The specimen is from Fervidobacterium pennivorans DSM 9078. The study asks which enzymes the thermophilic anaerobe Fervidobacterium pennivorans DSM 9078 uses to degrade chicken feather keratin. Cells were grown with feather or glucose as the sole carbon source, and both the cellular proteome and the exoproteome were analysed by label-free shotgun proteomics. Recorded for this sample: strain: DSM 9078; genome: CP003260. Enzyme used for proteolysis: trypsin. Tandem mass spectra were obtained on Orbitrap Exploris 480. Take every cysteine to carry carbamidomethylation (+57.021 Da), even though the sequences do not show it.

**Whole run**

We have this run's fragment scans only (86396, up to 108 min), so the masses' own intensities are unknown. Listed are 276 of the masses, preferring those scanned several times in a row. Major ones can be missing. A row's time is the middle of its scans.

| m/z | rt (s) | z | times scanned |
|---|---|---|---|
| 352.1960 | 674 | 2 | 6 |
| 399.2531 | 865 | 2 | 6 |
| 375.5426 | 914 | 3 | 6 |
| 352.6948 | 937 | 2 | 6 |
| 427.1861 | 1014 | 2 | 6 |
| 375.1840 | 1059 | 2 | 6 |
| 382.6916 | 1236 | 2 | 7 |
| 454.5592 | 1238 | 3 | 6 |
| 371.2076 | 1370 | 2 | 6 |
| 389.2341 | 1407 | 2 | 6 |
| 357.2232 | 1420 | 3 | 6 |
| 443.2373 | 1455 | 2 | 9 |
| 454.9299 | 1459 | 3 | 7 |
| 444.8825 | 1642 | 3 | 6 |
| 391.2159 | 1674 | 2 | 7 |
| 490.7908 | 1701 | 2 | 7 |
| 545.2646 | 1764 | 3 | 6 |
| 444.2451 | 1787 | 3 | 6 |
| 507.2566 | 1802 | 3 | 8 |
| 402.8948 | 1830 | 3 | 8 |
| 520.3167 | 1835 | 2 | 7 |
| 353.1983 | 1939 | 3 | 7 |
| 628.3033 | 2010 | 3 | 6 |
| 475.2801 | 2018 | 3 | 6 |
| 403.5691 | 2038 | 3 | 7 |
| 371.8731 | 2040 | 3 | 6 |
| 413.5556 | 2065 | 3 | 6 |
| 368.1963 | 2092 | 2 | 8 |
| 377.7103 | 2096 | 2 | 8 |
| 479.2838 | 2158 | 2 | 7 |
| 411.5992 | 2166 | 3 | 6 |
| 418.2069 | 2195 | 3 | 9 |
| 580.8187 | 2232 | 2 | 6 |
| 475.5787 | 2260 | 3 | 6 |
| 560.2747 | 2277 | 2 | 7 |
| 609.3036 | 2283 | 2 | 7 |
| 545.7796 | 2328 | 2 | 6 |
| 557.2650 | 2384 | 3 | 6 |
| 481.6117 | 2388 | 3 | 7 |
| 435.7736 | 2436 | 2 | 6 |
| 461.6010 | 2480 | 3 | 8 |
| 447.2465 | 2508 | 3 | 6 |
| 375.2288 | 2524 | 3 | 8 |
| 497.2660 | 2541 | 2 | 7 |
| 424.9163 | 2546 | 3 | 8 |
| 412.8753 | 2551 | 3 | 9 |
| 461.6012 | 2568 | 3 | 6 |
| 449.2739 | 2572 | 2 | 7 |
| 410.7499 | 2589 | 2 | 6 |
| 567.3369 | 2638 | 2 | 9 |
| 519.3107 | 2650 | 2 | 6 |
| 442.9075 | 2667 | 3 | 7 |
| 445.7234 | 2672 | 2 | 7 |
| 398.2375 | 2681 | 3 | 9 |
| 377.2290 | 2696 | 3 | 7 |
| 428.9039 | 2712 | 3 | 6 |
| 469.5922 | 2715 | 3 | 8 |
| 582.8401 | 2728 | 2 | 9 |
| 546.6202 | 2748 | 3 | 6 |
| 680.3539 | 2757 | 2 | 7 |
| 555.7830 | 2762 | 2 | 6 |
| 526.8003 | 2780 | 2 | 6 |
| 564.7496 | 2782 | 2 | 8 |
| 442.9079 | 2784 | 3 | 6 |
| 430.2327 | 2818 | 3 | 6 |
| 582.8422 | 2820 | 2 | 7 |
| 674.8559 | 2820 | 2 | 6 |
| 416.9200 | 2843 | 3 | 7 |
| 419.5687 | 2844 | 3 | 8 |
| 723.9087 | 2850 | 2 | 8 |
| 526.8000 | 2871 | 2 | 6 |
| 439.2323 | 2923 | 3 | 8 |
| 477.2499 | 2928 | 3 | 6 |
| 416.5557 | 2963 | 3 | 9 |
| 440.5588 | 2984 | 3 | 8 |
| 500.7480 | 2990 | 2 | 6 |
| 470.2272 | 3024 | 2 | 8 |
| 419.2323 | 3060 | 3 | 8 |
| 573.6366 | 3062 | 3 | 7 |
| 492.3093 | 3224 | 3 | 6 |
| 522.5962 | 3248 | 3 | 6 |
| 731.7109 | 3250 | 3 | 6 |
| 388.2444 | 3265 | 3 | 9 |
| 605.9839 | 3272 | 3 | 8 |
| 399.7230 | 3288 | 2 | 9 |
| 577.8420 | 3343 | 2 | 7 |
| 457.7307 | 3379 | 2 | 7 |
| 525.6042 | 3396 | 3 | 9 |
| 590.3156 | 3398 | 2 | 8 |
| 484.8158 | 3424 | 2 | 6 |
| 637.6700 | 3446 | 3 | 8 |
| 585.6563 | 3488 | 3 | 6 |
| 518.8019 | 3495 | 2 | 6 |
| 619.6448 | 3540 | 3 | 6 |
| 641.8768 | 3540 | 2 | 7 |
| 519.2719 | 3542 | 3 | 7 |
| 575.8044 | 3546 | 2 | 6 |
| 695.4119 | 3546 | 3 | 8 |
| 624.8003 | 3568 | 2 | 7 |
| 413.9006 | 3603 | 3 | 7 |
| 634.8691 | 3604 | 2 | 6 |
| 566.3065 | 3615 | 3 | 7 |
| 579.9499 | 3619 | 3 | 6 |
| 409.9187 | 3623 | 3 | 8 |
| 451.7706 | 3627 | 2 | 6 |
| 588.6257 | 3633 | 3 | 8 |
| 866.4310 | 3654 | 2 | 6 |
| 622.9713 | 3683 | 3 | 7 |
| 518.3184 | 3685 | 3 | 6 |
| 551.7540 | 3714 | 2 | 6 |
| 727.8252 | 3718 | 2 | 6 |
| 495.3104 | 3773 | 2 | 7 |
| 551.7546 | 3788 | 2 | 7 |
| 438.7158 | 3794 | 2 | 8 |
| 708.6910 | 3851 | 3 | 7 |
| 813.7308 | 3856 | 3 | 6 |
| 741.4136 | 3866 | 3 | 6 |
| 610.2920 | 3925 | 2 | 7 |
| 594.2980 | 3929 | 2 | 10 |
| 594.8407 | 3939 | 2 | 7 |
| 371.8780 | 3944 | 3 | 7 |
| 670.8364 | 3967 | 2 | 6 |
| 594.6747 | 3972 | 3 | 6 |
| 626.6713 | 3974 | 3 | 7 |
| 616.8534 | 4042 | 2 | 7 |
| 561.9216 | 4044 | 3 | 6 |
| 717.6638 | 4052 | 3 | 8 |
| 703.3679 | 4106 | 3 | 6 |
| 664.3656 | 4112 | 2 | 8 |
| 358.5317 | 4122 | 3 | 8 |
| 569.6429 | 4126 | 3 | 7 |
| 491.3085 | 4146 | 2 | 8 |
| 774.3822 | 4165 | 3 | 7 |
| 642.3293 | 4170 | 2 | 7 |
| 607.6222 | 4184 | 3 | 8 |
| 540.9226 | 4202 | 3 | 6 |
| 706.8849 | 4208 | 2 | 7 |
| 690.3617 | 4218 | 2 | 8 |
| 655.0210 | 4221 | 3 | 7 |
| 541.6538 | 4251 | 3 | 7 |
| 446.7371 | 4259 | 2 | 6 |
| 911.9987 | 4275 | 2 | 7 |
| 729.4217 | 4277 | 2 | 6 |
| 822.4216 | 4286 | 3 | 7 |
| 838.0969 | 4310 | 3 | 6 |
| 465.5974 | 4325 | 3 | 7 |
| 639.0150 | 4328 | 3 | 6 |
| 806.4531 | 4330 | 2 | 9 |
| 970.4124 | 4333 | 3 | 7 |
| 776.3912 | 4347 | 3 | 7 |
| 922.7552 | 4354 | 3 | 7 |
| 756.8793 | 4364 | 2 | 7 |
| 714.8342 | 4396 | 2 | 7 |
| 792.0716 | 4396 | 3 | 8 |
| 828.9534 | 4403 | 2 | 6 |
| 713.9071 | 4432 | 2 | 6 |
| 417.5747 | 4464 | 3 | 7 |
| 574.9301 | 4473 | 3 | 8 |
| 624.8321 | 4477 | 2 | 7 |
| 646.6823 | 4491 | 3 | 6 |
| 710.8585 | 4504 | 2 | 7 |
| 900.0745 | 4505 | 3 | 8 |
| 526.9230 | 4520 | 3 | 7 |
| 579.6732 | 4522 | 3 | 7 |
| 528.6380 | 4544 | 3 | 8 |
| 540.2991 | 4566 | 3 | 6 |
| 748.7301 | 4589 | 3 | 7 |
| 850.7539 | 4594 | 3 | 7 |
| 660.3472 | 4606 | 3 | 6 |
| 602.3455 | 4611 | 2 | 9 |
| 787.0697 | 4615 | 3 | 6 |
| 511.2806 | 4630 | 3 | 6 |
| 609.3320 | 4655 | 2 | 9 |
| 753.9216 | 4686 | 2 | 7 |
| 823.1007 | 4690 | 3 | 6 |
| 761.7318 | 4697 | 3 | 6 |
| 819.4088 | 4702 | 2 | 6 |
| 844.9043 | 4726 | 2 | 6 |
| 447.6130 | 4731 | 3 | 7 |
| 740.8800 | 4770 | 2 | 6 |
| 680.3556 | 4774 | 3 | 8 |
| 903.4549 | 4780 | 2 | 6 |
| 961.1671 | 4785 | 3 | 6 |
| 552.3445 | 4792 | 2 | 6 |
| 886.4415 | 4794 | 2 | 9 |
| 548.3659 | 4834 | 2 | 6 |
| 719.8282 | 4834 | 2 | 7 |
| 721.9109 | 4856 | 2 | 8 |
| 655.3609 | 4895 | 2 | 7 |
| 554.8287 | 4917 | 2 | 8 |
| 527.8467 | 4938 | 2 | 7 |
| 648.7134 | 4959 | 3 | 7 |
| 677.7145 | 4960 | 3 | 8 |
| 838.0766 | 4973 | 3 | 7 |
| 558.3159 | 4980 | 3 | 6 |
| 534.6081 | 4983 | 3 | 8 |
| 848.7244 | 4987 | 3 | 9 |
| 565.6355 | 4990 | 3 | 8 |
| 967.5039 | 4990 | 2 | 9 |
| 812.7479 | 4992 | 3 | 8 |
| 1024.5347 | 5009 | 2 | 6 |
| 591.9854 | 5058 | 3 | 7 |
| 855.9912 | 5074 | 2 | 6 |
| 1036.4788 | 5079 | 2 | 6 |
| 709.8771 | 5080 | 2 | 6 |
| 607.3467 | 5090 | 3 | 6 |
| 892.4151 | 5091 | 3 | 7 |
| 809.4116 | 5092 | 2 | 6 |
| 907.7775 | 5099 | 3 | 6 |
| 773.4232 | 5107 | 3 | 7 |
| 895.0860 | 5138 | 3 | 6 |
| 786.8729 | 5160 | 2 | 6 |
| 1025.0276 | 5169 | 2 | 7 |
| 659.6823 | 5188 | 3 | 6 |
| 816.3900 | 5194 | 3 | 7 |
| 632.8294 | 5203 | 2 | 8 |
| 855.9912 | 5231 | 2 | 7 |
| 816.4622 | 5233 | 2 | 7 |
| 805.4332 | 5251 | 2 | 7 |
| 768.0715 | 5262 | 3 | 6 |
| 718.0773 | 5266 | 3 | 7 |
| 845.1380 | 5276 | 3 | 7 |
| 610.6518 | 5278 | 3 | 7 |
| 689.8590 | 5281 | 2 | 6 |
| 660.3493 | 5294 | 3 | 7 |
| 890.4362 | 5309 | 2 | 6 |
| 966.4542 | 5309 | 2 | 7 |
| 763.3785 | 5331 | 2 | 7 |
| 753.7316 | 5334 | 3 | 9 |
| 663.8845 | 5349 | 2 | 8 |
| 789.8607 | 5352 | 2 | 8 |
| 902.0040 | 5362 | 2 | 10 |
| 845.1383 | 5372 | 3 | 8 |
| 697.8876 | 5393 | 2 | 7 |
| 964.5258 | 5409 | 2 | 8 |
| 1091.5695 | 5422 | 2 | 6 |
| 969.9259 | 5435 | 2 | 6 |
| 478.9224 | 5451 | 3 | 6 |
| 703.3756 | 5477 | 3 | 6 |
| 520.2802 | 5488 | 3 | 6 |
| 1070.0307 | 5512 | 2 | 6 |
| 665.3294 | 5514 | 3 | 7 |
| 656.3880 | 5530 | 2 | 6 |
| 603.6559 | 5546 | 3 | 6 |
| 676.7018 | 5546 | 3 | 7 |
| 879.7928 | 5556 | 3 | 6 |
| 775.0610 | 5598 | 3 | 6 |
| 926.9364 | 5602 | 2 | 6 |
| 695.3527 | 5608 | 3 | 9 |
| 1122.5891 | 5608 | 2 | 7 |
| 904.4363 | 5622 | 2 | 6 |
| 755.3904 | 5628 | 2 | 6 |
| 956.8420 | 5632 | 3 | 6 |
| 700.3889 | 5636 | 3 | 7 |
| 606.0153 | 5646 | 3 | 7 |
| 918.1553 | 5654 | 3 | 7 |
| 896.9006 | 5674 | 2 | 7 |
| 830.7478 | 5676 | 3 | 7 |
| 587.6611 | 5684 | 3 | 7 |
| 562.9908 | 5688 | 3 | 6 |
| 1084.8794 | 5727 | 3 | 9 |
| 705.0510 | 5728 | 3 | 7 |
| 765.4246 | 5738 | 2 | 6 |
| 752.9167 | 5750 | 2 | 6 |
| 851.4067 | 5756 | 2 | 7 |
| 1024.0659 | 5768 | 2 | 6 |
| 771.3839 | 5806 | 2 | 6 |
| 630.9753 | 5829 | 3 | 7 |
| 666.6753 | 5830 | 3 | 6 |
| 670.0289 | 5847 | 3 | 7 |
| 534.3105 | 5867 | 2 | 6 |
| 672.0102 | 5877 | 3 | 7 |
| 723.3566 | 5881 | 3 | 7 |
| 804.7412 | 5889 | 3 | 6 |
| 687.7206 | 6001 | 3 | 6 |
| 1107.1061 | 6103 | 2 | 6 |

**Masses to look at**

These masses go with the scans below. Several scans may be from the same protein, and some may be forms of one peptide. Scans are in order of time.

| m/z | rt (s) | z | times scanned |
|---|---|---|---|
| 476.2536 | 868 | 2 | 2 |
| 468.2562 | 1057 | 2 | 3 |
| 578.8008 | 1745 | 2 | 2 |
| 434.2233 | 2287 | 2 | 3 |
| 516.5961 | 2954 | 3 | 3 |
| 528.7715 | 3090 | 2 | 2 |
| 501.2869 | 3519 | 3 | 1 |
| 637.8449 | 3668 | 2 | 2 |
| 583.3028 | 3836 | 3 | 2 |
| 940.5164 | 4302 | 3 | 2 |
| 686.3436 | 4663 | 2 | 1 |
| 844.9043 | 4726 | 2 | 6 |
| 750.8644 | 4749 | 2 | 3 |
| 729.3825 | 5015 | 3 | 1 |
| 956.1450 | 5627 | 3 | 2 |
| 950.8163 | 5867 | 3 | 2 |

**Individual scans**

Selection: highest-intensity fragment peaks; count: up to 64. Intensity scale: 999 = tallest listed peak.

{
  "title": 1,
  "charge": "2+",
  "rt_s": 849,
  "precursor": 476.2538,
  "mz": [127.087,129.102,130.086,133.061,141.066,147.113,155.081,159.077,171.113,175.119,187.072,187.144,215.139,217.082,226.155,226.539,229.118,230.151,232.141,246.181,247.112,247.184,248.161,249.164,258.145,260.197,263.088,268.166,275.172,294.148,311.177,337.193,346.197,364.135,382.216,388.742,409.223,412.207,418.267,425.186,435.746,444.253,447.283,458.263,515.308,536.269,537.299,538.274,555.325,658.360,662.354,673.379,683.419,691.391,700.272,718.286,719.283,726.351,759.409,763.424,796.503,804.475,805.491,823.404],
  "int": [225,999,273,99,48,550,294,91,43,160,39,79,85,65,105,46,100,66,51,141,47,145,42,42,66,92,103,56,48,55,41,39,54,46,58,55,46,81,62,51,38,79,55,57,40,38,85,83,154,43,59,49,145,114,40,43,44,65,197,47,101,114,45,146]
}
Interpretation: KPTTVMM[Oxidation]K
Probability correct: 0.98
Peaks accounted for: [(129.102, "y(1)-H2O"), (130.086, "y(1)-NH3"), (147.113, "y(1)"), (226.155, "b(2)"), (230.151, "y(2)-CH4SO"), (294.148, "y(2)"), (412.207, "y(7)++"), (425.186, "y(3)"), (444.253, "prec-CH4SO++"), (658.360, "b(6)"), (662.354, "y(6)-CH4SO"), (726.351, "y(6)"), (759.409, "y(7)-CH4SO"), (823.404, "y(7)")]

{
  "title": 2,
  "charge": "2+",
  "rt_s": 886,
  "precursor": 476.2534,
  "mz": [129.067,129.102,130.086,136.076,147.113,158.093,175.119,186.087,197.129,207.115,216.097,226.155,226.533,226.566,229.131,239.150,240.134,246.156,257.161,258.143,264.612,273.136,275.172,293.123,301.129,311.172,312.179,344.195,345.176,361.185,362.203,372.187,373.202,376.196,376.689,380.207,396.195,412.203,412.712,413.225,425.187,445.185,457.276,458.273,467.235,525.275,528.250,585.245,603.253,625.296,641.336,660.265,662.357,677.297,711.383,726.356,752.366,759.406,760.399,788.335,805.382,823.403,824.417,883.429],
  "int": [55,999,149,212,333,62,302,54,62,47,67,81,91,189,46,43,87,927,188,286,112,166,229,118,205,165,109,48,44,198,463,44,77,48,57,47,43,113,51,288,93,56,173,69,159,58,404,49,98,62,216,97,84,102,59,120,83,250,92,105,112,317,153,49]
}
The same precursor as scan 1. A modification may sit on another residue here, which would move the fragments between the two sites. The peaks in common include that scan's b(2), y(1), y(3), y(6), y(7) and y(7)++.
Interpretation: KPTTVM[Oxidation]MK
Probability correct: 0.55
Could also be: KPTTVMM[Oxidation]K (prob. 0.30)
Peaks accounted for, taking the likeliest candidate: [(129.102, "y(1)-H2O"), (130.086, "y(1)-NH3"), (147.113, "y(1)"), (226.155, "b(2)"), (380.207, "y(7)-CH4SO++"), (412.203, "y(7)++"), (425.187, "y(3)"), (625.296, "y(5)"), (662.357, "y(6)-CH4SO"), (726.356, "y(6)"), (759.406, "y(7)-CH4SO"), (805.382, "b(7)"), (823.403, "y(7)")]

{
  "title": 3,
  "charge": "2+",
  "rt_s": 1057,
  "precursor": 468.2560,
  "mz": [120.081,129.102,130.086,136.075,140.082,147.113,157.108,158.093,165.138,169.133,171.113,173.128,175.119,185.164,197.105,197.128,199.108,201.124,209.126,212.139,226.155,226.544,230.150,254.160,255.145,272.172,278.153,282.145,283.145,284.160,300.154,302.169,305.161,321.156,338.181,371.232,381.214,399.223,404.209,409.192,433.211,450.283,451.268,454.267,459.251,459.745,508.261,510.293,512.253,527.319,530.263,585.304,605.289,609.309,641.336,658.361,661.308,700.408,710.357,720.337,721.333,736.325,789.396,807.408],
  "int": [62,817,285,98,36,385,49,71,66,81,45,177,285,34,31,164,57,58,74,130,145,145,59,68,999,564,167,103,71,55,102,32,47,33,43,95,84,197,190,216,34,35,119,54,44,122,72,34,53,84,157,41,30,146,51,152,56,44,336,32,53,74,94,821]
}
Relative to scan 1, the neutral mass is about 16.00 Da lighter. Recurring here: that scan's b(2), b(6) and y(1). Moved by the same mass, divided by the ion's charge: that scan's y(2) to 278.153, y(3) to 409.192, y(6) to 710.357, y(7) to 807.408, y(7)++ to 404.209.
Interpretation: KPTTVMMK
Probability correct: 0.99
Peaks accounted for: [(129.102, "y(1)-H2O"), (130.086, "y(1)-NH3"), (147.113, "y(1)"), (209.126, "b(2)-NH3"), (226.155, "b(2)"), (278.153, "y(2)"), (282.145, "int. PTT-H2O"), (284.160, "int. TTV-H2O"), (300.154, "int. PTT"), (302.169, "int. TTV"), (305.161, "y(5)++"), (399.223, "int. PTTV"), (404.209, "y(7)++"), (409.192, "y(3)"), (433.211, "int. TTVM"), (459.251, "prec-H2O++"), (459.745, "prec-NH3++"), (508.261, "y(4)"), (510.293, "b(5)-NH3"), (527.319, "b(5)"), (530.263, "int. PTTVM"), (609.309, "y(5)"), (641.336, "b(6)-NH3"), (658.361, "b(6)"), (661.308, "int. PTTVMM"), (710.357, "y(6)"), (789.396, "b(7)"), (807.408, "y(7)")]

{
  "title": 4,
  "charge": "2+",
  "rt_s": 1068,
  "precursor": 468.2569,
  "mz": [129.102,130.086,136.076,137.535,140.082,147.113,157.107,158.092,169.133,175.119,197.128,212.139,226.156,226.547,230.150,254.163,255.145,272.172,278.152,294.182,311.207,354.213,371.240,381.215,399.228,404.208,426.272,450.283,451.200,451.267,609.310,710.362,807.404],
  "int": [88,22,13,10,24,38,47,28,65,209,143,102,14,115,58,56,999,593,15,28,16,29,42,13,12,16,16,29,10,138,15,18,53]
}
Same precursor as scan 3 and at about the same time. The peaks in common include that scan's b(2), y(1), y(2), y(5), y(6), y(7) and y(7)++.
Interpretation: KPTTVMMK
Probability correct: 0.90
Peaks accounted for: [(129.102, "y(1)-H2O"), (130.086, "y(1)-NH3"), (147.113, "y(1)"), (226.156, "b(2)"), (278.152, "y(2)"), (404.208, "y(7)++"), (609.310, "y(5)"), (710.362, "y(6)"), (807.404, "y(7)")]

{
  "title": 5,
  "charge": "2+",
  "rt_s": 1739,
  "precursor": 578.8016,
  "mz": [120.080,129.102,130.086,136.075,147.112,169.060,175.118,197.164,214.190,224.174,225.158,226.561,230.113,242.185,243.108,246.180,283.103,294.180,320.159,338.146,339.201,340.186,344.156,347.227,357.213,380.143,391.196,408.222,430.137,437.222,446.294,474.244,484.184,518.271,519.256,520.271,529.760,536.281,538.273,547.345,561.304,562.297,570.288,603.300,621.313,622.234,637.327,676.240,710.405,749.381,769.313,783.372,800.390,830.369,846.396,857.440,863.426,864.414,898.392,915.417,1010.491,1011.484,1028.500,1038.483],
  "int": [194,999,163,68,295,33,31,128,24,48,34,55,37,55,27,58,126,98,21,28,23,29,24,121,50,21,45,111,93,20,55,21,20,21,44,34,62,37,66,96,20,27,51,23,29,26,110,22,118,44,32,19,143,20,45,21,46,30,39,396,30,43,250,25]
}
Interpretation: KLDYTQNFK
Probability correct: 0.99
Peaks accounted for: [(120.080, "imm. F"), (129.102, "y(1)-H2O"), (130.086, "y(1)-NH3"), (136.075, "imm. Y"), (147.112, "y(1)"), (214.190, "a(2)"), (224.174, "b(2)-H2O"), (225.158, "b(2)-NH3"), (230.113, "int. TQ"), (242.185, "b(2)"), (243.108, "int. QN"), (294.180, "y(2)"), (339.201, "b(3)-H2O"), (340.186, "b(3)-NH3"), (344.156, "int. TQN"), (357.213, "b(3)"), (380.143, "int. DYT"), (391.196, "y(3)-NH3"), (408.222, "y(3)"), (518.271, "y(4)-H2O"), (519.256, "y(4)-NH3"), (520.271, "b(4)"), (536.281, "y(4)"), (570.288, "prec-NH3++"), (637.327, "y(5)"), (749.381, "b(6)"), (800.390, "y(6)"), (846.396, "b(7)-NH3"), (863.426, "b(7)"), (898.392, "y(7)-NH3"), (915.417, "y(7)"), (1010.491, "b(8)"), (1028.500, "y(8)")]

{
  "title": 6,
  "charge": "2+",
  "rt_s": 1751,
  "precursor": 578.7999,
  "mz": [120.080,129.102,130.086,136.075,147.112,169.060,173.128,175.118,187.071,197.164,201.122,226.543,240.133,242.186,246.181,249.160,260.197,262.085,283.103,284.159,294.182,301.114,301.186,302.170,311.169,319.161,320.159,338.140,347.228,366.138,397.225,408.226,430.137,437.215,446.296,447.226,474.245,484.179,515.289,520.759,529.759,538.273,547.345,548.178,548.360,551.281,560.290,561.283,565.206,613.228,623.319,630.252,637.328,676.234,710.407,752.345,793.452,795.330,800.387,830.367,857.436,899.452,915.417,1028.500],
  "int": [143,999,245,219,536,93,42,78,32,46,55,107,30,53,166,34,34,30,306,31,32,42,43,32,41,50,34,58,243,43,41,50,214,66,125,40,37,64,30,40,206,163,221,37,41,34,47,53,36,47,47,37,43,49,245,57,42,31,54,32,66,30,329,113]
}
Same precursor as scan 5 and at about the same time. Recurring here: that scan's b(2), y(1), y(2), y(3), y(5), y(6), y(7) and y(8).
Interpretation: KLDYTQNFK
Probability correct: 0.90
Peaks accounted for: [(120.080, "imm. F"), (129.102, "y(1)-H2O"), (130.086, "y(1)-NH3"), (136.075, "imm. Y"), (147.112, "y(1)"), (242.186, "b(2)"), (294.182, "y(2)"), (408.226, "y(3)"), (637.328, "y(5)"), (800.387, "y(6)"), (915.417, "y(7)"), (1028.500, "y(8)")]

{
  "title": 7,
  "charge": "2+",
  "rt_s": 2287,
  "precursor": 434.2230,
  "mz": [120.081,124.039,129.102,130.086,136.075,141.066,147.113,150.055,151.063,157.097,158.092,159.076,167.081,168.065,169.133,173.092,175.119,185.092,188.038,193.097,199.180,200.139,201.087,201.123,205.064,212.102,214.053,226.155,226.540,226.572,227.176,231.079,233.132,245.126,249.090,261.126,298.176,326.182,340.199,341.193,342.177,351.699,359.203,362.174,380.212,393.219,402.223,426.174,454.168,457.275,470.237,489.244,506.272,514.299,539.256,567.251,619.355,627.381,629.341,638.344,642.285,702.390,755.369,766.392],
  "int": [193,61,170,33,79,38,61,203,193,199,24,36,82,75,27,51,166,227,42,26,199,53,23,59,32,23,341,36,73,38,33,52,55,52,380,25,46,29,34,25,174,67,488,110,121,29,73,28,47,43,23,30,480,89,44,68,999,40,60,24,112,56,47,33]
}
Interpretation: TM[Oxidation]LFPSR
Probability correct: 0.99
Peaks accounted for: [(120.081, "imm. F"), (158.092, "y(1)-NH3"), (175.119, "y(1)"), (185.092, "b(2)-CH4SO"), (231.079, "b(2)-H2O"), (233.132, "int. M[Oxidation]L-CO"), (245.126, "y(2)-NH3"), (249.090, "b(2)"), (261.126, "int. M[Oxidation]L"), (298.176, "b(3)-CH4SO"), (341.193, "y(3)-H2O"), (342.177, "y(3)-NH3"), (359.203, "y(3)"), (362.174, "b(3)"), (402.223, "prec-CH4SO++"), (489.244, "y(4)-NH3"), (506.272, "y(4)"), (619.355, "y(5)"), (702.390, "y(6)-CH4SO"), (766.392, "y(6)")]

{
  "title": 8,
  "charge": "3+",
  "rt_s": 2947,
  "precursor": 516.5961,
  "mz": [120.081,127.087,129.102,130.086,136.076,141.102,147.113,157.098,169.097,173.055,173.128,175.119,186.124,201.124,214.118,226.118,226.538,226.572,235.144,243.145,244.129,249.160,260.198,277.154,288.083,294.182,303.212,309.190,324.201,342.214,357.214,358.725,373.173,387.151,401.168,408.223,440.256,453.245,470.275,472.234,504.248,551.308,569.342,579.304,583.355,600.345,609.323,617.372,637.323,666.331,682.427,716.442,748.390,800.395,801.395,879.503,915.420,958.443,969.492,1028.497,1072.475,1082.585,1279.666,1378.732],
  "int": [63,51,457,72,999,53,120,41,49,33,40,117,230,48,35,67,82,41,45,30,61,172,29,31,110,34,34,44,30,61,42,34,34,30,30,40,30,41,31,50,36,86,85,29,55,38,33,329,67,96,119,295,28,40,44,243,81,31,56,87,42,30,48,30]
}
Against scan 5, the neutral mass is about 391.18 Da heavier. Recurring here: that scan's y(1), y(2), y(3), y(5), y(6), y(7) and y(8). Shifted by that mass: scan 5's b(3) to 748.390 (b(6) here).
Interpretation: YIDKLDYTQNFK
Probability correct: 0.99
Peaks accounted for: [(120.081, "imm. F"), (129.102, "y(1)-H2O"), (130.086, "y(1)-NH3"), (136.076, "imm. Y"), (147.113, "y(1)"), (249.160, "a(2)"), (277.154, "b(2)"), (294.182, "y(2)"), (357.214, "int. IDK"), (408.223, "y(3)"), (637.323, "y(5)"), (748.390, "b(6)"), (800.395, "y(6)"), (915.420, "y(7)"), (1028.497, "y(8)")]

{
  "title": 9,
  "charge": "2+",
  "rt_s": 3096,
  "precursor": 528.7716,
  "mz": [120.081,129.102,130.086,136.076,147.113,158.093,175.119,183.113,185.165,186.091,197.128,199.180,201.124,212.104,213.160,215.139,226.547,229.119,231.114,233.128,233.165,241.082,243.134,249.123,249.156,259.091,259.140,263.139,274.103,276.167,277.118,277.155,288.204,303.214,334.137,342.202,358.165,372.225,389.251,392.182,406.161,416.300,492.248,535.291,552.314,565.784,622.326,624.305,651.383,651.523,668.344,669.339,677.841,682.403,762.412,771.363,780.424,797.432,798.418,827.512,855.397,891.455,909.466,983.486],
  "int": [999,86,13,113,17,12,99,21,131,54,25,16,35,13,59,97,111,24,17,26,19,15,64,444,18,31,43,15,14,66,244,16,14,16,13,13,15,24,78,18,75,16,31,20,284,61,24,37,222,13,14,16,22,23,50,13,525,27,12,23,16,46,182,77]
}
Interpretation: FEEVYLTR
Probability correct: 0.99
Peaks accounted for: [(120.081, "imm. F"), (136.076, "imm. Y"), (158.093, "y(1)-NH3"), (175.119, "y(1)"), (197.128, "int. LT-H2O"), (201.124, "int. EV-CO"), (215.139, "int. LT"), (229.119, "int. EV"), (241.082, "int. EE-H2O"), (249.123, "a(2)"), (259.091, "int. EE"), (259.140, "y(2)-NH3"), (263.139, "int. VY"), (276.167, "y(2)"), (277.118, "b(2)"), (277.155, "int. YL"), (372.225, "y(3)-NH3"), (389.251, "y(3)"), (392.182, "int. EVY"), (406.161, "b(3)"), (535.291, "y(4)-NH3"), (552.314, "y(4)"), (651.383, "y(5)"), (762.412, "y(6)-H2O"), (780.424, "y(6)"), (891.455, "y(7)-H2O"), (909.466, "y(7)")]

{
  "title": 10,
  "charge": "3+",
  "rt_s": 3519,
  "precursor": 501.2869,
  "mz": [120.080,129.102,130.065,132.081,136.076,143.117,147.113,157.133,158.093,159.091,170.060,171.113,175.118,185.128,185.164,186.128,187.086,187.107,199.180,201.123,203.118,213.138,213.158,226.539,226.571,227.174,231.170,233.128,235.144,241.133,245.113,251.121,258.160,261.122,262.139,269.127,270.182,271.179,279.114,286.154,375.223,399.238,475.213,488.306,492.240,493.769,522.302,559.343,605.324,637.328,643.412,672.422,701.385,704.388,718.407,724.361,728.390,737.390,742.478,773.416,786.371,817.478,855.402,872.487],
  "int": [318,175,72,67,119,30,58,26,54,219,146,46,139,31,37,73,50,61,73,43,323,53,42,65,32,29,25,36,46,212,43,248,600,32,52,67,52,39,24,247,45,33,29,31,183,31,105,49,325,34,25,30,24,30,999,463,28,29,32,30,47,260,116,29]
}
Interpretation: VKLSDGTELAIIDK
Probability correct: 0.90
Peaks accounted for: [(129.102, "y(1)-H2O"), (147.113, "y(1)"), (245.113, "y(2)-NH3"), (262.139, "y(2)"), (375.223, "y(3)"), (488.306, "y(4)"), (559.343, "y(5)"), (672.422, "y(6)"), (701.385, "b(7)")]
Likely co-fragmented peptide: WVIISTER (2+, m/z 502.28): y(1) 175.118, b(2) 286.154, b(3) 399.238, y(4) 492.240, y(5) 605.324, y(6) 718.407, y(7) 817.478

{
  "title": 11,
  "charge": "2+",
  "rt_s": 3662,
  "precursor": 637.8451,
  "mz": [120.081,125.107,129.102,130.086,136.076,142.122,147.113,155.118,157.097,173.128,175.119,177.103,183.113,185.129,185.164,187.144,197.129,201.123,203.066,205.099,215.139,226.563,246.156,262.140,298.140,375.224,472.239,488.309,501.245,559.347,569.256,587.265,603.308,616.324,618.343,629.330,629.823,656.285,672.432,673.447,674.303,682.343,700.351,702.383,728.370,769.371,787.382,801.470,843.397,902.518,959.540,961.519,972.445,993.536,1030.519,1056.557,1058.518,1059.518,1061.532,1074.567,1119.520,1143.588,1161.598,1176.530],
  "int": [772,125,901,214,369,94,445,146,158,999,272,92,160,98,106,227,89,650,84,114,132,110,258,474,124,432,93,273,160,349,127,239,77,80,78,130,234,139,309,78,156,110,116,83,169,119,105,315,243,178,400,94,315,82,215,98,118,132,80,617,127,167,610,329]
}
Against scan 10, the neutral mass is about 227.16 Da lighter. The peaks in common include scan 10's y(1), y(2), y(3), y(4), y(5) and y(6).
Interpretation: LSDGTELAIIDK
Probability correct: 0.99
Peaks accounted for: [(129.102, "y(1)-H2O"), (130.086, "y(1)-NH3"), (147.113, "y(1)"), (173.128, "a(2)"), (183.113, "b(2)-H2O"), (185.129, "int. LA"), (201.123, "b(2)"), (203.066, "int. SD"), (262.140, "y(2)"), (298.140, "b(3)-H2O"), (375.224, "y(3)"), (488.309, "y(4)"), (559.347, "y(5)"), (629.330, "prec-NH3++"), (672.432, "y(6)"), (769.371, "b(8)-H2O"), (787.382, "b(8)"), (801.470, "y(7)"), (902.518, "y(8)"), (959.540, "y(9)"), (1056.557, "y(10)-H2O"), (1074.567, "y(10)"), (1143.588, "y(11)-H2O"), (1161.598, "y(11)")]
Likely co-fragmented peptide: VGFEDNIYYR (2+, m/z 638.30): b(2) 157.097, y(1) 175.119, y(3) 501.245, y(5) 728.370, y(6) 843.397, y(7) 972.445, y(9) 1176.530

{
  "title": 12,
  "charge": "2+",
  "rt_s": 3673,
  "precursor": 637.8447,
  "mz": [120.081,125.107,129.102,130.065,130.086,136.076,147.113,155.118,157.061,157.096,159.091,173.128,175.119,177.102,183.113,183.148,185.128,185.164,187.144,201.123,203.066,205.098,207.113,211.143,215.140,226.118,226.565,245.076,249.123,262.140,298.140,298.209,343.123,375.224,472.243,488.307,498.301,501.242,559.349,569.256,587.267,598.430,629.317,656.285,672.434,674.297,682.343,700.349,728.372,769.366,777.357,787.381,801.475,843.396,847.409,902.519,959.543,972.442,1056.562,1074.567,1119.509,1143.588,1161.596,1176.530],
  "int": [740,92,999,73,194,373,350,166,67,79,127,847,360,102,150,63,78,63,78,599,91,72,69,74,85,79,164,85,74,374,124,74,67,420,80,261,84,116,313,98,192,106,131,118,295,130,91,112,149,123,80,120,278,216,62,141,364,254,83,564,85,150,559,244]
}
The same precursor as scan 11 and at about the same time. Shared peaks include that scan's y(4), y(5), y(6), y(7), y(8), y(9), y(10) and y(11).
Interpretation: LSDGTELAIIDK
Probability correct: 0.99
Peaks accounted for: [(129.102, "y(1)-H2O"), (130.086, "y(1)-NH3"), (147.113, "y(1)"), (173.128, "a(2)"), (183.113, "b(2)-H2O"), (185.128, "int. LA"), (201.123, "b(2)"), (203.066, "int. SD"), (262.140, "y(2)"), (298.140, "b(3)-H2O"), (375.224, "y(3)"), (488.307, "y(4)"), (559.349, "y(5)"), (672.434, "y(6)"), (769.366, "b(8)-H2O"), (787.381, "b(8)"), (801.475, "y(7)"), (902.519, "y(8)"), (959.543, "y(9)"), (1056.562, "y(10)-H2O"), (1074.567, "y(10)"), (1143.588, "y(11)-H2O"), (1161.596, "y(11)")]
Likely co-fragmented peptide: VGFEDNIYYR (2+, m/z 638.30): b(2) 157.096, y(1) 175.119, y(3) 501.242, y(5) 728.372, y(6) 843.396, y(7) 972.442, y(8) 1119.509, y(9) 1176.530

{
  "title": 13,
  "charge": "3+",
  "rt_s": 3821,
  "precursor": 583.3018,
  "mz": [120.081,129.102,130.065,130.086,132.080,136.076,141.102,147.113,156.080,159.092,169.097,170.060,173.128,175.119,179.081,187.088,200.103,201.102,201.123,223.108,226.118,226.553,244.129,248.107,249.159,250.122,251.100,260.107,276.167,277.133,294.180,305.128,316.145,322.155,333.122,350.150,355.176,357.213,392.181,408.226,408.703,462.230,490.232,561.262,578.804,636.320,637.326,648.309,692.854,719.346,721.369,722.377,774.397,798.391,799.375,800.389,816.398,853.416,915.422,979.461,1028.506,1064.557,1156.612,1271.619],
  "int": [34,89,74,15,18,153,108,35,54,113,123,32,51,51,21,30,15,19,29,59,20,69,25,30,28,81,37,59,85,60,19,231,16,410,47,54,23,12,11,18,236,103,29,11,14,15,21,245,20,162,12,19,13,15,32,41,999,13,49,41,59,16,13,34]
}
Against scan 8, the neutral mass is about 200.12 Da heavier. Shared peaks include that scan's y(1), y(2), y(3), y(5), y(6), y(7) and y(8).
Interpretation: ISYIDKLDYTQNFK
Probability correct: 0.99
Peaks accounted for: [(120.081, "imm. F"), (129.102, "y(1)-H2O"), (130.086, "y(1)-NH3"), (136.076, "imm. Y"), (147.113, "y(1)"), (173.128, "a(2)"), (201.123, "b(2)"), (294.180, "y(2)"), (392.181, "y(6)-NH3++"), (408.226, "y(3)"), (578.804, "y(9)++"), (636.320, "y(10)++"), (637.326, "y(5)"), (692.854, "y(11)++"), (719.346, "b(12)-NH3++"), (774.397, "y(12)++"), (800.389, "y(6)"), (915.422, "y(7)"), (1028.506, "y(8)"), (1156.612, "y(9)"), (1271.619, "y(10)")]

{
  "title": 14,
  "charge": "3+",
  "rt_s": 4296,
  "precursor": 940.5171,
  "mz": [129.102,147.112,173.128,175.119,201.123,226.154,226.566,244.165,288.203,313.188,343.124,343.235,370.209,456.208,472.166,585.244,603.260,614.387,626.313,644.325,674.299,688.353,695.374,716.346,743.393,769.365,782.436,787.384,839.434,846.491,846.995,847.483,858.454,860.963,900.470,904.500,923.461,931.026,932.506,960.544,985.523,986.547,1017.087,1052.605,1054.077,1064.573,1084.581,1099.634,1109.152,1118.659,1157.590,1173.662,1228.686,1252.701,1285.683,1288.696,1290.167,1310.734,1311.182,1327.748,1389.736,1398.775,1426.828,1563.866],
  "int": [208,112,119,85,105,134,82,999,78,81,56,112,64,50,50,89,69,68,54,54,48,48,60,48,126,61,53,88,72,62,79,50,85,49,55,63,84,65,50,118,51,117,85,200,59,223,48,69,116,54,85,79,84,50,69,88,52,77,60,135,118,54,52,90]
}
Relative to scan 11, the neutral mass is about 1544.85 Da heavier. Shared peaks include scan 11's b(2), b(8) and y(1).
Interpretation: LSDGTELAIIDKHVVEIKEDGTIVPK
Probability correct: 0.99
Peaks accounted for: [(129.102, "y(1)-H2O"), (147.112, "y(1)"), (173.128, "a(2)"), (201.123, "b(2)"), (226.154, "y(2)-H2O"), (244.165, "y(2)"), (343.235, "y(3)"), (456.208, "b(5)-H2O"), (585.244, "b(6)-H2O"), (603.260, "b(6)"), (614.387, "y(6)"), (688.353, "a(7)"), (716.346, "b(7)"), (769.365, "b(8)-H2O"), (782.436, "y(14)++"), (787.384, "b(8)"), (846.491, "y(15)++"), (846.995, "y(15)++ 13C"), (858.454, "y(8)"), (860.963, "b(16)++"), (900.470, "b(9)"), (960.544, "y(17)++"), (986.547, "y(9)"), (1017.087, "y(18)++"), (1052.605, "y(19)++"), (1099.634, "y(10)"), (1109.152, "y(20)++"), (1173.662, "y(21)++"), (1228.686, "y(11)"), (1252.701, "y(23)++"), (1288.696, "b(24)++"), (1310.734, "y(12)-NH3"), (1327.748, "y(12)"), (1426.828, "y(13)"), (1563.866, "y(14)")]

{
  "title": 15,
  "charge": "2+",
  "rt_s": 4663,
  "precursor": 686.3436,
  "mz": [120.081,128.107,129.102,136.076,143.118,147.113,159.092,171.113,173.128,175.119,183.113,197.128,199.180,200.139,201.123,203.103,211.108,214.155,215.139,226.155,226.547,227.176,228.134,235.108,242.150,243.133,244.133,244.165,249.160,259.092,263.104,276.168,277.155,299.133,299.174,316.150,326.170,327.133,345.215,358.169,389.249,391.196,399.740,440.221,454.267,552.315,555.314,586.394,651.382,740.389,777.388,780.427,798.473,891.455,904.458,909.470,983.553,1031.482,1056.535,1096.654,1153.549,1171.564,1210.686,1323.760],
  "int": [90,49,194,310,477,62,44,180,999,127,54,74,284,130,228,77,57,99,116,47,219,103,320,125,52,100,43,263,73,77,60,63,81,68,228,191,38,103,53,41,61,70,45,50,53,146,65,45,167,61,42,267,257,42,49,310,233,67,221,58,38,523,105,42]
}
Against scan 9, this peptide measures about 315.14 Da heavier. The peaks in common include that scan's y(1), y(2), y(3), y(4), y(5), y(6) and y(7).
Interpretation: SIDFEEVYLTR
Probability correct: 0.99
Peaks accounted for: [(120.081, "imm. F"), (136.076, "imm. Y"), (173.128, "a(2)"), (175.119, "y(1)"), (183.113, "b(2)-H2O"), (197.128, "int. LT-H2O"), (201.123, "b(2)"), (215.139, "int. LT"), (235.108, "int. DF-CO"), (249.160, "int. YL-CO"), (259.092, "int. EE"), (263.104, "int. DF"), (276.168, "y(2)"), (277.155, "int. YL"), (316.150, "b(3)"), (389.249, "y(3)"), (552.315, "y(4)"), (651.382, "y(5)"), (780.427, "y(6)"), (891.455, "y(7)-H2O"), (909.470, "y(7)"), (1056.535, "y(8)"), (1153.549, "y(9)-H2O"), (1171.564, "y(9)")]

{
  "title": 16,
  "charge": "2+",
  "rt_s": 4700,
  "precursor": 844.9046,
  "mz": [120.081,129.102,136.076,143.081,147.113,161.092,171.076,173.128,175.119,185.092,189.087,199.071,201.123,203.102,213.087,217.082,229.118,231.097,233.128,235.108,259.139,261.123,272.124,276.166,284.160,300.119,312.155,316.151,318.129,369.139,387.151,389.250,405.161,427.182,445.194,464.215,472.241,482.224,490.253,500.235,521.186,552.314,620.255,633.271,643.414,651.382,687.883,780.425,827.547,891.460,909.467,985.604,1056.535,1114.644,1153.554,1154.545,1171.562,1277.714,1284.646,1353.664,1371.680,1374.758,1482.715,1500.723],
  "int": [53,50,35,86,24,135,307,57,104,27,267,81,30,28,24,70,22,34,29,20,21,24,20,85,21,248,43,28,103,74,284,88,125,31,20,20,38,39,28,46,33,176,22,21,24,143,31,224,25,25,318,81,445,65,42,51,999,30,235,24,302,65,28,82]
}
Compared with scan 15, this peptide measures about 317.12 Da heavier. Recurring here: that scan's y(2), y(3), y(4), y(5), y(6), y(7), y(8) and y(9). Moved by the same mass: scan 15's b(3) to 633.271 (b(6) here).
Interpretation: STESIDFEEVYLTR
Probability correct: 0.99
Peaks accounted for: [(120.081, "imm. F"), (136.076, "imm. Y"), (161.092, "a(2)"), (171.076, "b(2)-H2O"), (173.128, "int. SI-CO"), (175.119, "y(1)"), (189.087, "b(2)"), (199.071, "int. ES-H2O"), (201.123, "int. SI"), (203.102, "int. TE-CO"), (213.087, "int. TE-H2O"), (217.082, "int. ES"), (229.118, "int. ID"), (231.097, "int. TE"), (259.139, "y(2)-NH3"), (276.166, "y(2)"), (300.119, "b(3)-H2O"), (316.151, "int. SID"), (318.129, "b(3)"), (387.151, "b(4)-H2O"), (389.250, "y(3)"), (405.161, "b(4)"), (445.194, "int. ESID"), (500.235, "b(5)-H2O"), (521.186, "int. DFEE"), (552.314, "y(4)"), (633.271, "b(6)"), (651.382, "y(5)"), (780.425, "y(6)"), (891.460, "y(7)-H2O"), (909.467, "y(7)"), (1056.535, "y(8)"), (1153.554, "y(9)-H2O"), (1154.545, "y(9)-NH3"), (1171.562, "y(9)"), (1284.646, "y(10)"), (1353.664, "y(11)-H2O"), (1371.680, "y(11)"), (1482.715, "y(12)-H2O"), (1500.723, "y(12)")]

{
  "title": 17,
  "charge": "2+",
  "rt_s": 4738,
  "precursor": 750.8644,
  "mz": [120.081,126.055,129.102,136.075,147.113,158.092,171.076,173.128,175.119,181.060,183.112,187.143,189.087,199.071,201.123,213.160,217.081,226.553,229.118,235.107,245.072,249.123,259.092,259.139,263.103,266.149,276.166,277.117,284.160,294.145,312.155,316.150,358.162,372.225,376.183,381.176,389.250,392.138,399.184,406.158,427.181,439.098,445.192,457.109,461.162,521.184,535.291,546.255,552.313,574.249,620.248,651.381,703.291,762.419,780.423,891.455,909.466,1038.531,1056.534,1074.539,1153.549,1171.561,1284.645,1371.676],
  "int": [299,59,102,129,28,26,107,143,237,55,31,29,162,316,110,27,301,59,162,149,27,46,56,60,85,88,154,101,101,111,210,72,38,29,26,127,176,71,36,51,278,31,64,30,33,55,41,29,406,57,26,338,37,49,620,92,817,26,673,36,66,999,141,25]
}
Compared with scan 15, the neutral mass is about 129.04 Da heavier. Recurring here: that scan's y(2), y(3), y(4), y(5), y(6), y(7), y(8) and y(9). Shifted by that mass: that scan's b(3) to 445.192 (b(4) here).
Interpretation: ESIDFEEVYLTR
Probability correct: 0.99
Peaks accounted for: [(120.081, "imm. F"), (136.075, "imm. Y"), (158.092, "y(1)-NH3"), (173.128, "int. SI-CO"), (175.119, "y(1)"), (183.112, "int. SI-H2O"), (189.087, "a(2)"), (199.071, "b(2)-H2O"), (201.123, "int. SI"), (217.081, "b(2)"), (229.118, "int. ID"), (235.107, "int. DF-CO"), (249.123, "int. FE-CO"), (259.092, "int. EE"), (259.139, "y(2)-NH3"), (263.103, "int. DF"), (276.166, "y(2)"), (277.117, "int. FE"), (312.155, "b(3)-H2O"), (316.150, "int. SID"), (358.162, "int. EEV"), (372.225, "y(3)-NH3"), (376.183, "int. IDF"), (389.250, "y(3)"), (406.158, "int. FEE"), (427.181, "b(4)-H2O"), (445.192, "b(4)"), (521.184, "int. DFEE"), (535.291, "y(4)-NH3"), (552.313, "y(4)"), (574.249, "b(5)-H2O"), (651.381, "y(5)"), (703.291, "b(6)-H2O"), (762.419, "y(6)-H2O"), (780.423, "y(6)"), (891.455, "y(7)-H2O"), (909.466, "y(7)"), (1038.531, "y(8)-H2O"), (1056.534, "y(8)"), (1153.549, "y(9)-H2O"), (1171.561, "y(9)"), (1284.645, "y(10)"), (1371.676, "y(11)")]

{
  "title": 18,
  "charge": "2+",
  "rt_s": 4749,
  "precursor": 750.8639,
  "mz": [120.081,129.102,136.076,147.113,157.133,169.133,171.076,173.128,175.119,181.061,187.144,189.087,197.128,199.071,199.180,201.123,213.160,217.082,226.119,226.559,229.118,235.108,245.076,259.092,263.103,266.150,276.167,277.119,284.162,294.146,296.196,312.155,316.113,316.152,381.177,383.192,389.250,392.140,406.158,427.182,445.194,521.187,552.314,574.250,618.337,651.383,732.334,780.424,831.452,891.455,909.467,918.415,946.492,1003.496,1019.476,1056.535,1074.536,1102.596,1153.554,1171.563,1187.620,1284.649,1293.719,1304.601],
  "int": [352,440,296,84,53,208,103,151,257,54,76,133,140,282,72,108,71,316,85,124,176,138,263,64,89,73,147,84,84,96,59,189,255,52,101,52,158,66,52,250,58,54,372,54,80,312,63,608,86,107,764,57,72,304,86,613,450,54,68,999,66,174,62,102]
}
The same precursor as scan 17 and at about the same time. The peaks in common include that scan's y(3), y(4), y(5), y(6), y(7), y(8), y(9) and y(10).
Interpretation: ESIDFEEVYLTR
Probability correct: 0.99
Peaks accounted for: [(120.081, "imm. F"), (136.076, "imm. Y"), (173.128, "int. SI-CO"), (175.119, "y(1)"), (189.087, "a(2)"), (199.071, "b(2)-H2O"), (201.123, "int. SI"), (217.082, "b(2)"), (229.118, "int. ID"), (235.108, "int. DF-CO"), (259.092, "int. EE"), (263.103, "int. DF"), (276.167, "y(2)"), (277.119, "int. FE"), (312.155, "b(3)-H2O"), (316.152, "int. SID"), (389.250, "y(3)"), (406.158, "int. FEE"), (427.182, "b(4)-H2O"), (445.194, "b(4)"), (521.187, "int. DFEE"), (552.314, "y(4)"), (574.250, "b(5)-H2O"), (651.383, "y(5)"), (780.424, "y(6)"), (891.455, "y(7)-H2O"), (909.467, "y(7)"), (1056.535, "y(8)"), (1153.554, "y(9)-H2O"), (1171.563, "y(9)"), (1284.649, "y(10)")]

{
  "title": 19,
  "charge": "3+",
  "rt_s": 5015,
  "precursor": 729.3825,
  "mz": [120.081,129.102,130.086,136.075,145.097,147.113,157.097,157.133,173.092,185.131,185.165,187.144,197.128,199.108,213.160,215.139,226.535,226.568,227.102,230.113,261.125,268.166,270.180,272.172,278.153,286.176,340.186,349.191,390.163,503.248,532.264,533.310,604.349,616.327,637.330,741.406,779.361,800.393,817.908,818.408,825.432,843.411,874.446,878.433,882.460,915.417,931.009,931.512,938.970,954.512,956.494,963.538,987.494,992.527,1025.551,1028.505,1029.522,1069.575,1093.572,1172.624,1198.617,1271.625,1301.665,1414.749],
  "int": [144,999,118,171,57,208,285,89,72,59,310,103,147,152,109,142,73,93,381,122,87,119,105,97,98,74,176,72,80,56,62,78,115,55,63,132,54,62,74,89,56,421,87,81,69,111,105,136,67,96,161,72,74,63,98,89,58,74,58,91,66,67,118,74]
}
Compared with scan 13, this peptide measures about 438.24 Da heavier. The peaks in common include scan 13's y(1), y(5), y(6), y(7), y(8) and y(10).
Interpretation: VLPEISYIDKLDYTQNFK
Probability correct: 0.99
Peaks accounted for: [(120.081, "imm. F"), (129.102, "y(1)-H2O"), (130.086, "y(1)-NH3"), (136.075, "imm. Y"), (147.113, "y(1)"), (185.165, "a(2)"), (213.160, "b(2)"), (340.186, "int. LPE"), (637.330, "y(5)"), (800.393, "y(6)"), (817.908, "y(13)++"), (818.408, "y(13)++ 13C"), (874.446, "y(14)++"), (915.417, "y(7)"), (938.970, "y(15)++"), (987.494, "y(16)++"), (1028.505, "y(8)"), (1093.572, "prec++"), (1271.625, "y(10)")]

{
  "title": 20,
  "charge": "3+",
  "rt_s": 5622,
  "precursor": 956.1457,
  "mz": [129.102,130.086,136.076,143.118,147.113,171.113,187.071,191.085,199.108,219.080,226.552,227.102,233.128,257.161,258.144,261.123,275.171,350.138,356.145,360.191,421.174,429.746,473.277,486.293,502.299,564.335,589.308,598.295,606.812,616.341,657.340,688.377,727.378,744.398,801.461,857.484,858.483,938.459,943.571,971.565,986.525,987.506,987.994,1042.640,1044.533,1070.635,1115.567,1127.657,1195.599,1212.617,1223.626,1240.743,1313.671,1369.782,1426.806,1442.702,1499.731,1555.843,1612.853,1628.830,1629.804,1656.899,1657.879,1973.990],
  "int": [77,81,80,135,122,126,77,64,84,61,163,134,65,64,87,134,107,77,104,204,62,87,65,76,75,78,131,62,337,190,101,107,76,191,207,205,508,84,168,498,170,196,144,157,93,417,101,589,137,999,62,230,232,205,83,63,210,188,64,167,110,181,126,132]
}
Interpretation: TTM[Oxidation]APYVLPEISYIDKLDYTQNFK
Probability correct: 0.60
Peaks accounted for: [(129.102, "y(1)-H2O"), (130.086, "y(1)-NH3"), (136.076, "imm. Y"), (147.113, "y(1)"), (350.138, "b(3)"), (421.174, "b(4)"), (987.506, "y(16)++"), (1115.567, "b(19)++"), (1223.626, "y(20)++"), (1973.990, "y(16)")]
Likely co-fragmented peptide: LRFGDVIGIVGIEGETPEELQNNIQK (3+, m/z 956.84): y(2) 275.171, y(4) 502.299, b(5) 589.308, y(5) 616.341, b(6) 688.377, y(6) 744.398, b(7) 801.461, y(7) 857.484, b(8) 858.483, b(9) 971.565, y(8) 986.525, b(10) 1070.635, b(11) 1127.657, y(10) 1212.617, b(12) 1240.743, y(11) 1313.671, b(13) 1369.782, b(14) 1426.806, y(13) 1499.731, b(15) 1555.843, b(16) 1656.899

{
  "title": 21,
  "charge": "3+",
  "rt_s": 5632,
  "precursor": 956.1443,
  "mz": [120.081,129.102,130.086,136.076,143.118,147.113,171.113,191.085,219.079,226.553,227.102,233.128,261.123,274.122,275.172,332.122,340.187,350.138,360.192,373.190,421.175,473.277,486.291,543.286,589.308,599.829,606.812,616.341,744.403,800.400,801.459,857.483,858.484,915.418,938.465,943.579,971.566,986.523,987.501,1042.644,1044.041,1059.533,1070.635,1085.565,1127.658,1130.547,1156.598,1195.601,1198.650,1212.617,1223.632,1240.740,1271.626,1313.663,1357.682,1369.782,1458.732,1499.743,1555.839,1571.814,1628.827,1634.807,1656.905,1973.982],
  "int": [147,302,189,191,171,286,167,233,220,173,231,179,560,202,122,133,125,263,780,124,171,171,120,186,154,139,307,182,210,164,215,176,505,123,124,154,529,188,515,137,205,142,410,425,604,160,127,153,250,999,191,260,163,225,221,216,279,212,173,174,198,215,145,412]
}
Against scan 19, this peptide measures about 680.29 Da heavier. Shared peaks include that scan's y(1), y(6), y(7), y(10) and y(16)++.
Interpretation: TTM[Oxidation]APYVLPEISYIDKLDYTQNFK
Probability correct: 0.90
Peaks accounted for: [(120.081, "imm. F"), (129.102, "y(1)-H2O"), (130.086, "y(1)-NH3"), (136.076, "imm. Y"), (147.113, "y(1)"), (340.187, "int. LPE"), (350.138, "b(3)"), (360.192, "int. PYV"), (421.175, "b(4)"), (473.277, "int. PYVL"), (800.400, "y(6)"), (915.418, "y(7)"), (987.501, "y(16)++"), (1044.041, "y(17)++"), (1156.598, "y(9)"), (1223.632, "y(20)++"), (1271.626, "y(10)"), (1634.807, "y(13)"), (1973.982, "y(16)")]
Likely co-fragmented peptide: LRFGDVIGIVGIEGETPEELQNNIQK (3+, m/z 956.84): y(2) 275.172, b(5) 589.308, y(5) 616.341, y(6) 744.403, b(7) 801.459, y(7) 857.483, b(8) 858.484, b(9) 971.566, y(8) 986.523, b(10) 1070.635, b(11) 1127.658, y(10) 1212.617, b(12) 1240.740, y(11) 1313.663, b(13) 1369.782, y(13) 1499.743, b(15) 1555.839, b(16) 1656.905

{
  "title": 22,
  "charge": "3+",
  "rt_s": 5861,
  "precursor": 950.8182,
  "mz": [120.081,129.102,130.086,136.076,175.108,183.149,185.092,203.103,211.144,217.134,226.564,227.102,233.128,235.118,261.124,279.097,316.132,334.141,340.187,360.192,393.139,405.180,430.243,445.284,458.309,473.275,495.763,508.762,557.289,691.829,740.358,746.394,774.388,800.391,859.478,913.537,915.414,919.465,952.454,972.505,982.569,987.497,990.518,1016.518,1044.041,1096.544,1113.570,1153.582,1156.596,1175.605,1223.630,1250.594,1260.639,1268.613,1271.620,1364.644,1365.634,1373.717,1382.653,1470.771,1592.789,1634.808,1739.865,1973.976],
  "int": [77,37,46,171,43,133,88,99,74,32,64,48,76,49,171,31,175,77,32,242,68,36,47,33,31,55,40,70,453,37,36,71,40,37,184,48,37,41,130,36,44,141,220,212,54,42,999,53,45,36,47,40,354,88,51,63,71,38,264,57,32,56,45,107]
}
Compared with scan 21, the neutral mass is about 15.98 Da lighter. The peaks in common include scan 21's y(7), y(9), y(10), y(13), y(16), y(16)++, y(17)++ and y(20)++.
Interpretation: TTMAPYVLPEISYIDKLDYTQNFK
Probability correct: 0.90
Peaks accounted for: [(120.081, "imm. F"), (129.102, "y(1)-H2O"), (130.086, "y(1)-NH3"), (136.076, "imm. Y"), (175.108, "a(2)"), (185.092, "b(2)-H2O"), (203.103, "b(2)"), (316.132, "b(3)-H2O"), (334.141, "b(3)"), (340.187, "int. LPE"), (360.192, "int. PYV"), (405.180, "b(4)"), (473.275, "int. PYVL"), (774.388, "y(12)++"), (800.391, "y(6)"), (915.414, "y(7)"), (987.497, "y(16)++"), (1044.041, "y(17)++"), (1156.596, "y(9)"), (1223.630, "y(20)++"), (1271.620, "y(10)"), (1634.808, "y(13)"), (1973.976, "y(16)")]
Likely co-fragmented peptide: HPINLGNIMYDNPIFPPCTAEAVLR (3+, m/z 951.48): b(2) 235.118, y(4) 458.309, b(7) 746.394, b(8) 859.478, y(8) 919.465, b(9) 990.518, y(9) 1016.518, y(10) 1113.570, b(10) 1153.582, y(11) 1260.639, b(11) 1268.613, y(12) 1373.717, b(12) 1382.653, y(13) 1470.771, b(14) 1592.789

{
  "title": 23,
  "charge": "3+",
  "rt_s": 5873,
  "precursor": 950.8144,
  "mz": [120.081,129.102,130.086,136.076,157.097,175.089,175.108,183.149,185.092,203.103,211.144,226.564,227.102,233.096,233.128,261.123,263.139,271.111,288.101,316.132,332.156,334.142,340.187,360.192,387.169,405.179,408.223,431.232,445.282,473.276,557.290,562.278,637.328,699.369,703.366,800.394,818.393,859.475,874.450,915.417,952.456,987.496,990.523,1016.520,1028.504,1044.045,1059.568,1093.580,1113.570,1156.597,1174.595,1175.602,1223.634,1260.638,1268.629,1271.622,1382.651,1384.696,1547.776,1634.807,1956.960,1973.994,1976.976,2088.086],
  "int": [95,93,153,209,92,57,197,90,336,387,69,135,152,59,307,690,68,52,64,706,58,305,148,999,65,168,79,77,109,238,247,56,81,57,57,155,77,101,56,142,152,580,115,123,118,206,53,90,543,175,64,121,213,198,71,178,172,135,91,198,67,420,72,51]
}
Same precursor as scan 22 and at about the same time. Shared peaks include that scan's y(7), y(9), y(10), y(13), y(16), y(16)++, y(17)++ and y(20)++.
Interpretation: TTMAPYVLPEISYIDKLDYTQNFK
Probability correct: 0.99
Peaks accounted for: [(120.081, "imm. F"), (129.102, "y(1)-H2O"), (130.086, "y(1)-NH3"), (136.076, "imm. Y"), (175.108, "a(2)"), (183.149, "int. LP-CO"), (185.092, "b(2)-H2O"), (203.103, "b(2)"), (211.144, "int. LP"), (227.102, "int. PE"), (233.096, "int. TM"), (233.128, "int. PY-CO"), (261.123, "int. PY"), (263.139, "int. YV"), (316.132, "b(3)-H2O"), (334.142, "b(3)"), (340.187, "int. LPE"), (360.192, "int. PYV"), (387.169, "b(4)-H2O"), (405.179, "b(4)"), (408.223, "y(3)"), (431.232, "int. APYV"), (473.276, "int. PYVL"), (637.328, "y(5)"), (699.369, "int. PYVLPE"), (703.366, "int. PEISYI"), (800.394, "y(6)"), (874.450, "y(14)++"), (915.417, "y(7)"), (987.496, "y(16)++"), (1028.504, "y(8)"), (1044.045, "y(17)++"), (1093.580, "y(18)++"), (1156.597, "y(9)"), (1223.634, "y(20)++"), (1271.622, "y(10)"), (1384.696, "y(11)"), (1547.776, "y(12)"), (1634.807, "y(13)"), (1956.960, "y(16)-NH3"), (1973.994, "y(16)")]
Likely co-fragmented peptide: HPINLGNIMYDNPIFPPCTAEAVLR (3+, m/z 951.48): b(8) 859.475, b(9) 990.523, y(9) 1016.520, y(10) 1113.570, y(11) 1260.638, b(12) 1382.651

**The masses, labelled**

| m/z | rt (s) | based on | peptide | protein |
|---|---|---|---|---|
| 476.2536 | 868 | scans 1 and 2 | KPTTVMM[Oxidation]K | ABC-type dipeptide/oligopeptide/nickel transport system, permease component (H9UEE7) |
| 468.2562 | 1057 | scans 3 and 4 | KPTTVMMK | ABC-type dipeptide/oligopeptide/nickel transport system, permease component (H9UEE7) |
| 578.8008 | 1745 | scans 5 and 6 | KLDYTQNFK | ABC-type dipeptide/oligopeptide/nickel transport system, permease component (H9UEE7) |
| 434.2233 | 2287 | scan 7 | TM[Oxidation]LFPSR | ABC-type dipeptide/oligopeptide/nickel transport system, permease component (H9UEE7) |
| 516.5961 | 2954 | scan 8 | YIDKLDYTQNFK | ABC-type dipeptide/oligopeptide/nickel transport system, permease component (H9UEE7) |
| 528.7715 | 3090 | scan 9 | FEEVYLTR | ABC-type dipeptide/oligopeptide/nickel transport system, permease component (H9UEE7) |
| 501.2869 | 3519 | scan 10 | VKLSDGTELAIIDK | ABC-type dipeptide/oligopeptide/nickel transport system, permease component (H9UEE7) |
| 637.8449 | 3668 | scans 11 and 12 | LSDGTELAIIDK | ABC-type dipeptide/oligopeptide/nickel transport system, permease component (H9UEE7) |
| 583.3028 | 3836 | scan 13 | ISYIDKLDYTQNFK | ABC-type dipeptide/oligopeptide/nickel transport system, permease component (H9UEE7) |
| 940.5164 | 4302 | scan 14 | LSDGTELAIIDKHVVEIKEDGTIVPK | ABC-type dipeptide/oligopeptide/nickel transport system, permease component (H9UEE7) |
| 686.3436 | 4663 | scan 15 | SIDFEEVYLTR | ABC-type dipeptide/oligopeptide/nickel transport system, permease component (H9UEE7) |
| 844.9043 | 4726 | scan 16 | STESIDFEEVYLTR | ABC-type dipeptide/oligopeptide/nickel transport system, permease component (H9UEE7) |
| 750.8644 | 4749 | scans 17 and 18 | ESIDFEEVYLTR | ABC-type dipeptide/oligopeptide/nickel transport system, permease component (H9UEE7) |
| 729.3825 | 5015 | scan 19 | VLPEISYIDKLDYTQNFK | ABC-type dipeptide/oligopeptide/nickel transport system, permease component (H9UEE7) |
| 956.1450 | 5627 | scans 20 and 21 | TTM[Oxidation]APYVLPEISYIDKLDYTQNFK | ABC-type dipeptide/oligopeptide/nickel transport system, permease component (H9UEE7) |
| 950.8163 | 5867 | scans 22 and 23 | TTMAPYVLPEISYIDKLDYTQNFK | ABC-type dipeptide/oligopeptide/nickel transport system, permease component (H9UEE7) |

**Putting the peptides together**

- Scans 1, 2, 3, 4, 5, 6, 7, 8, 9, 10, 11, 12, 13, 14, 15, 16, 17, 18, 19, 21, 22 and 23: 14 peptides of ABC-type dipeptide/oligopeptide/nickel transport system, permease component (Ferpe_1839, H9UEE7). These scans cover residues 23-36, 86-93, 101-131 and 134-161 of its 571 residues. Scan 20 may belong here too.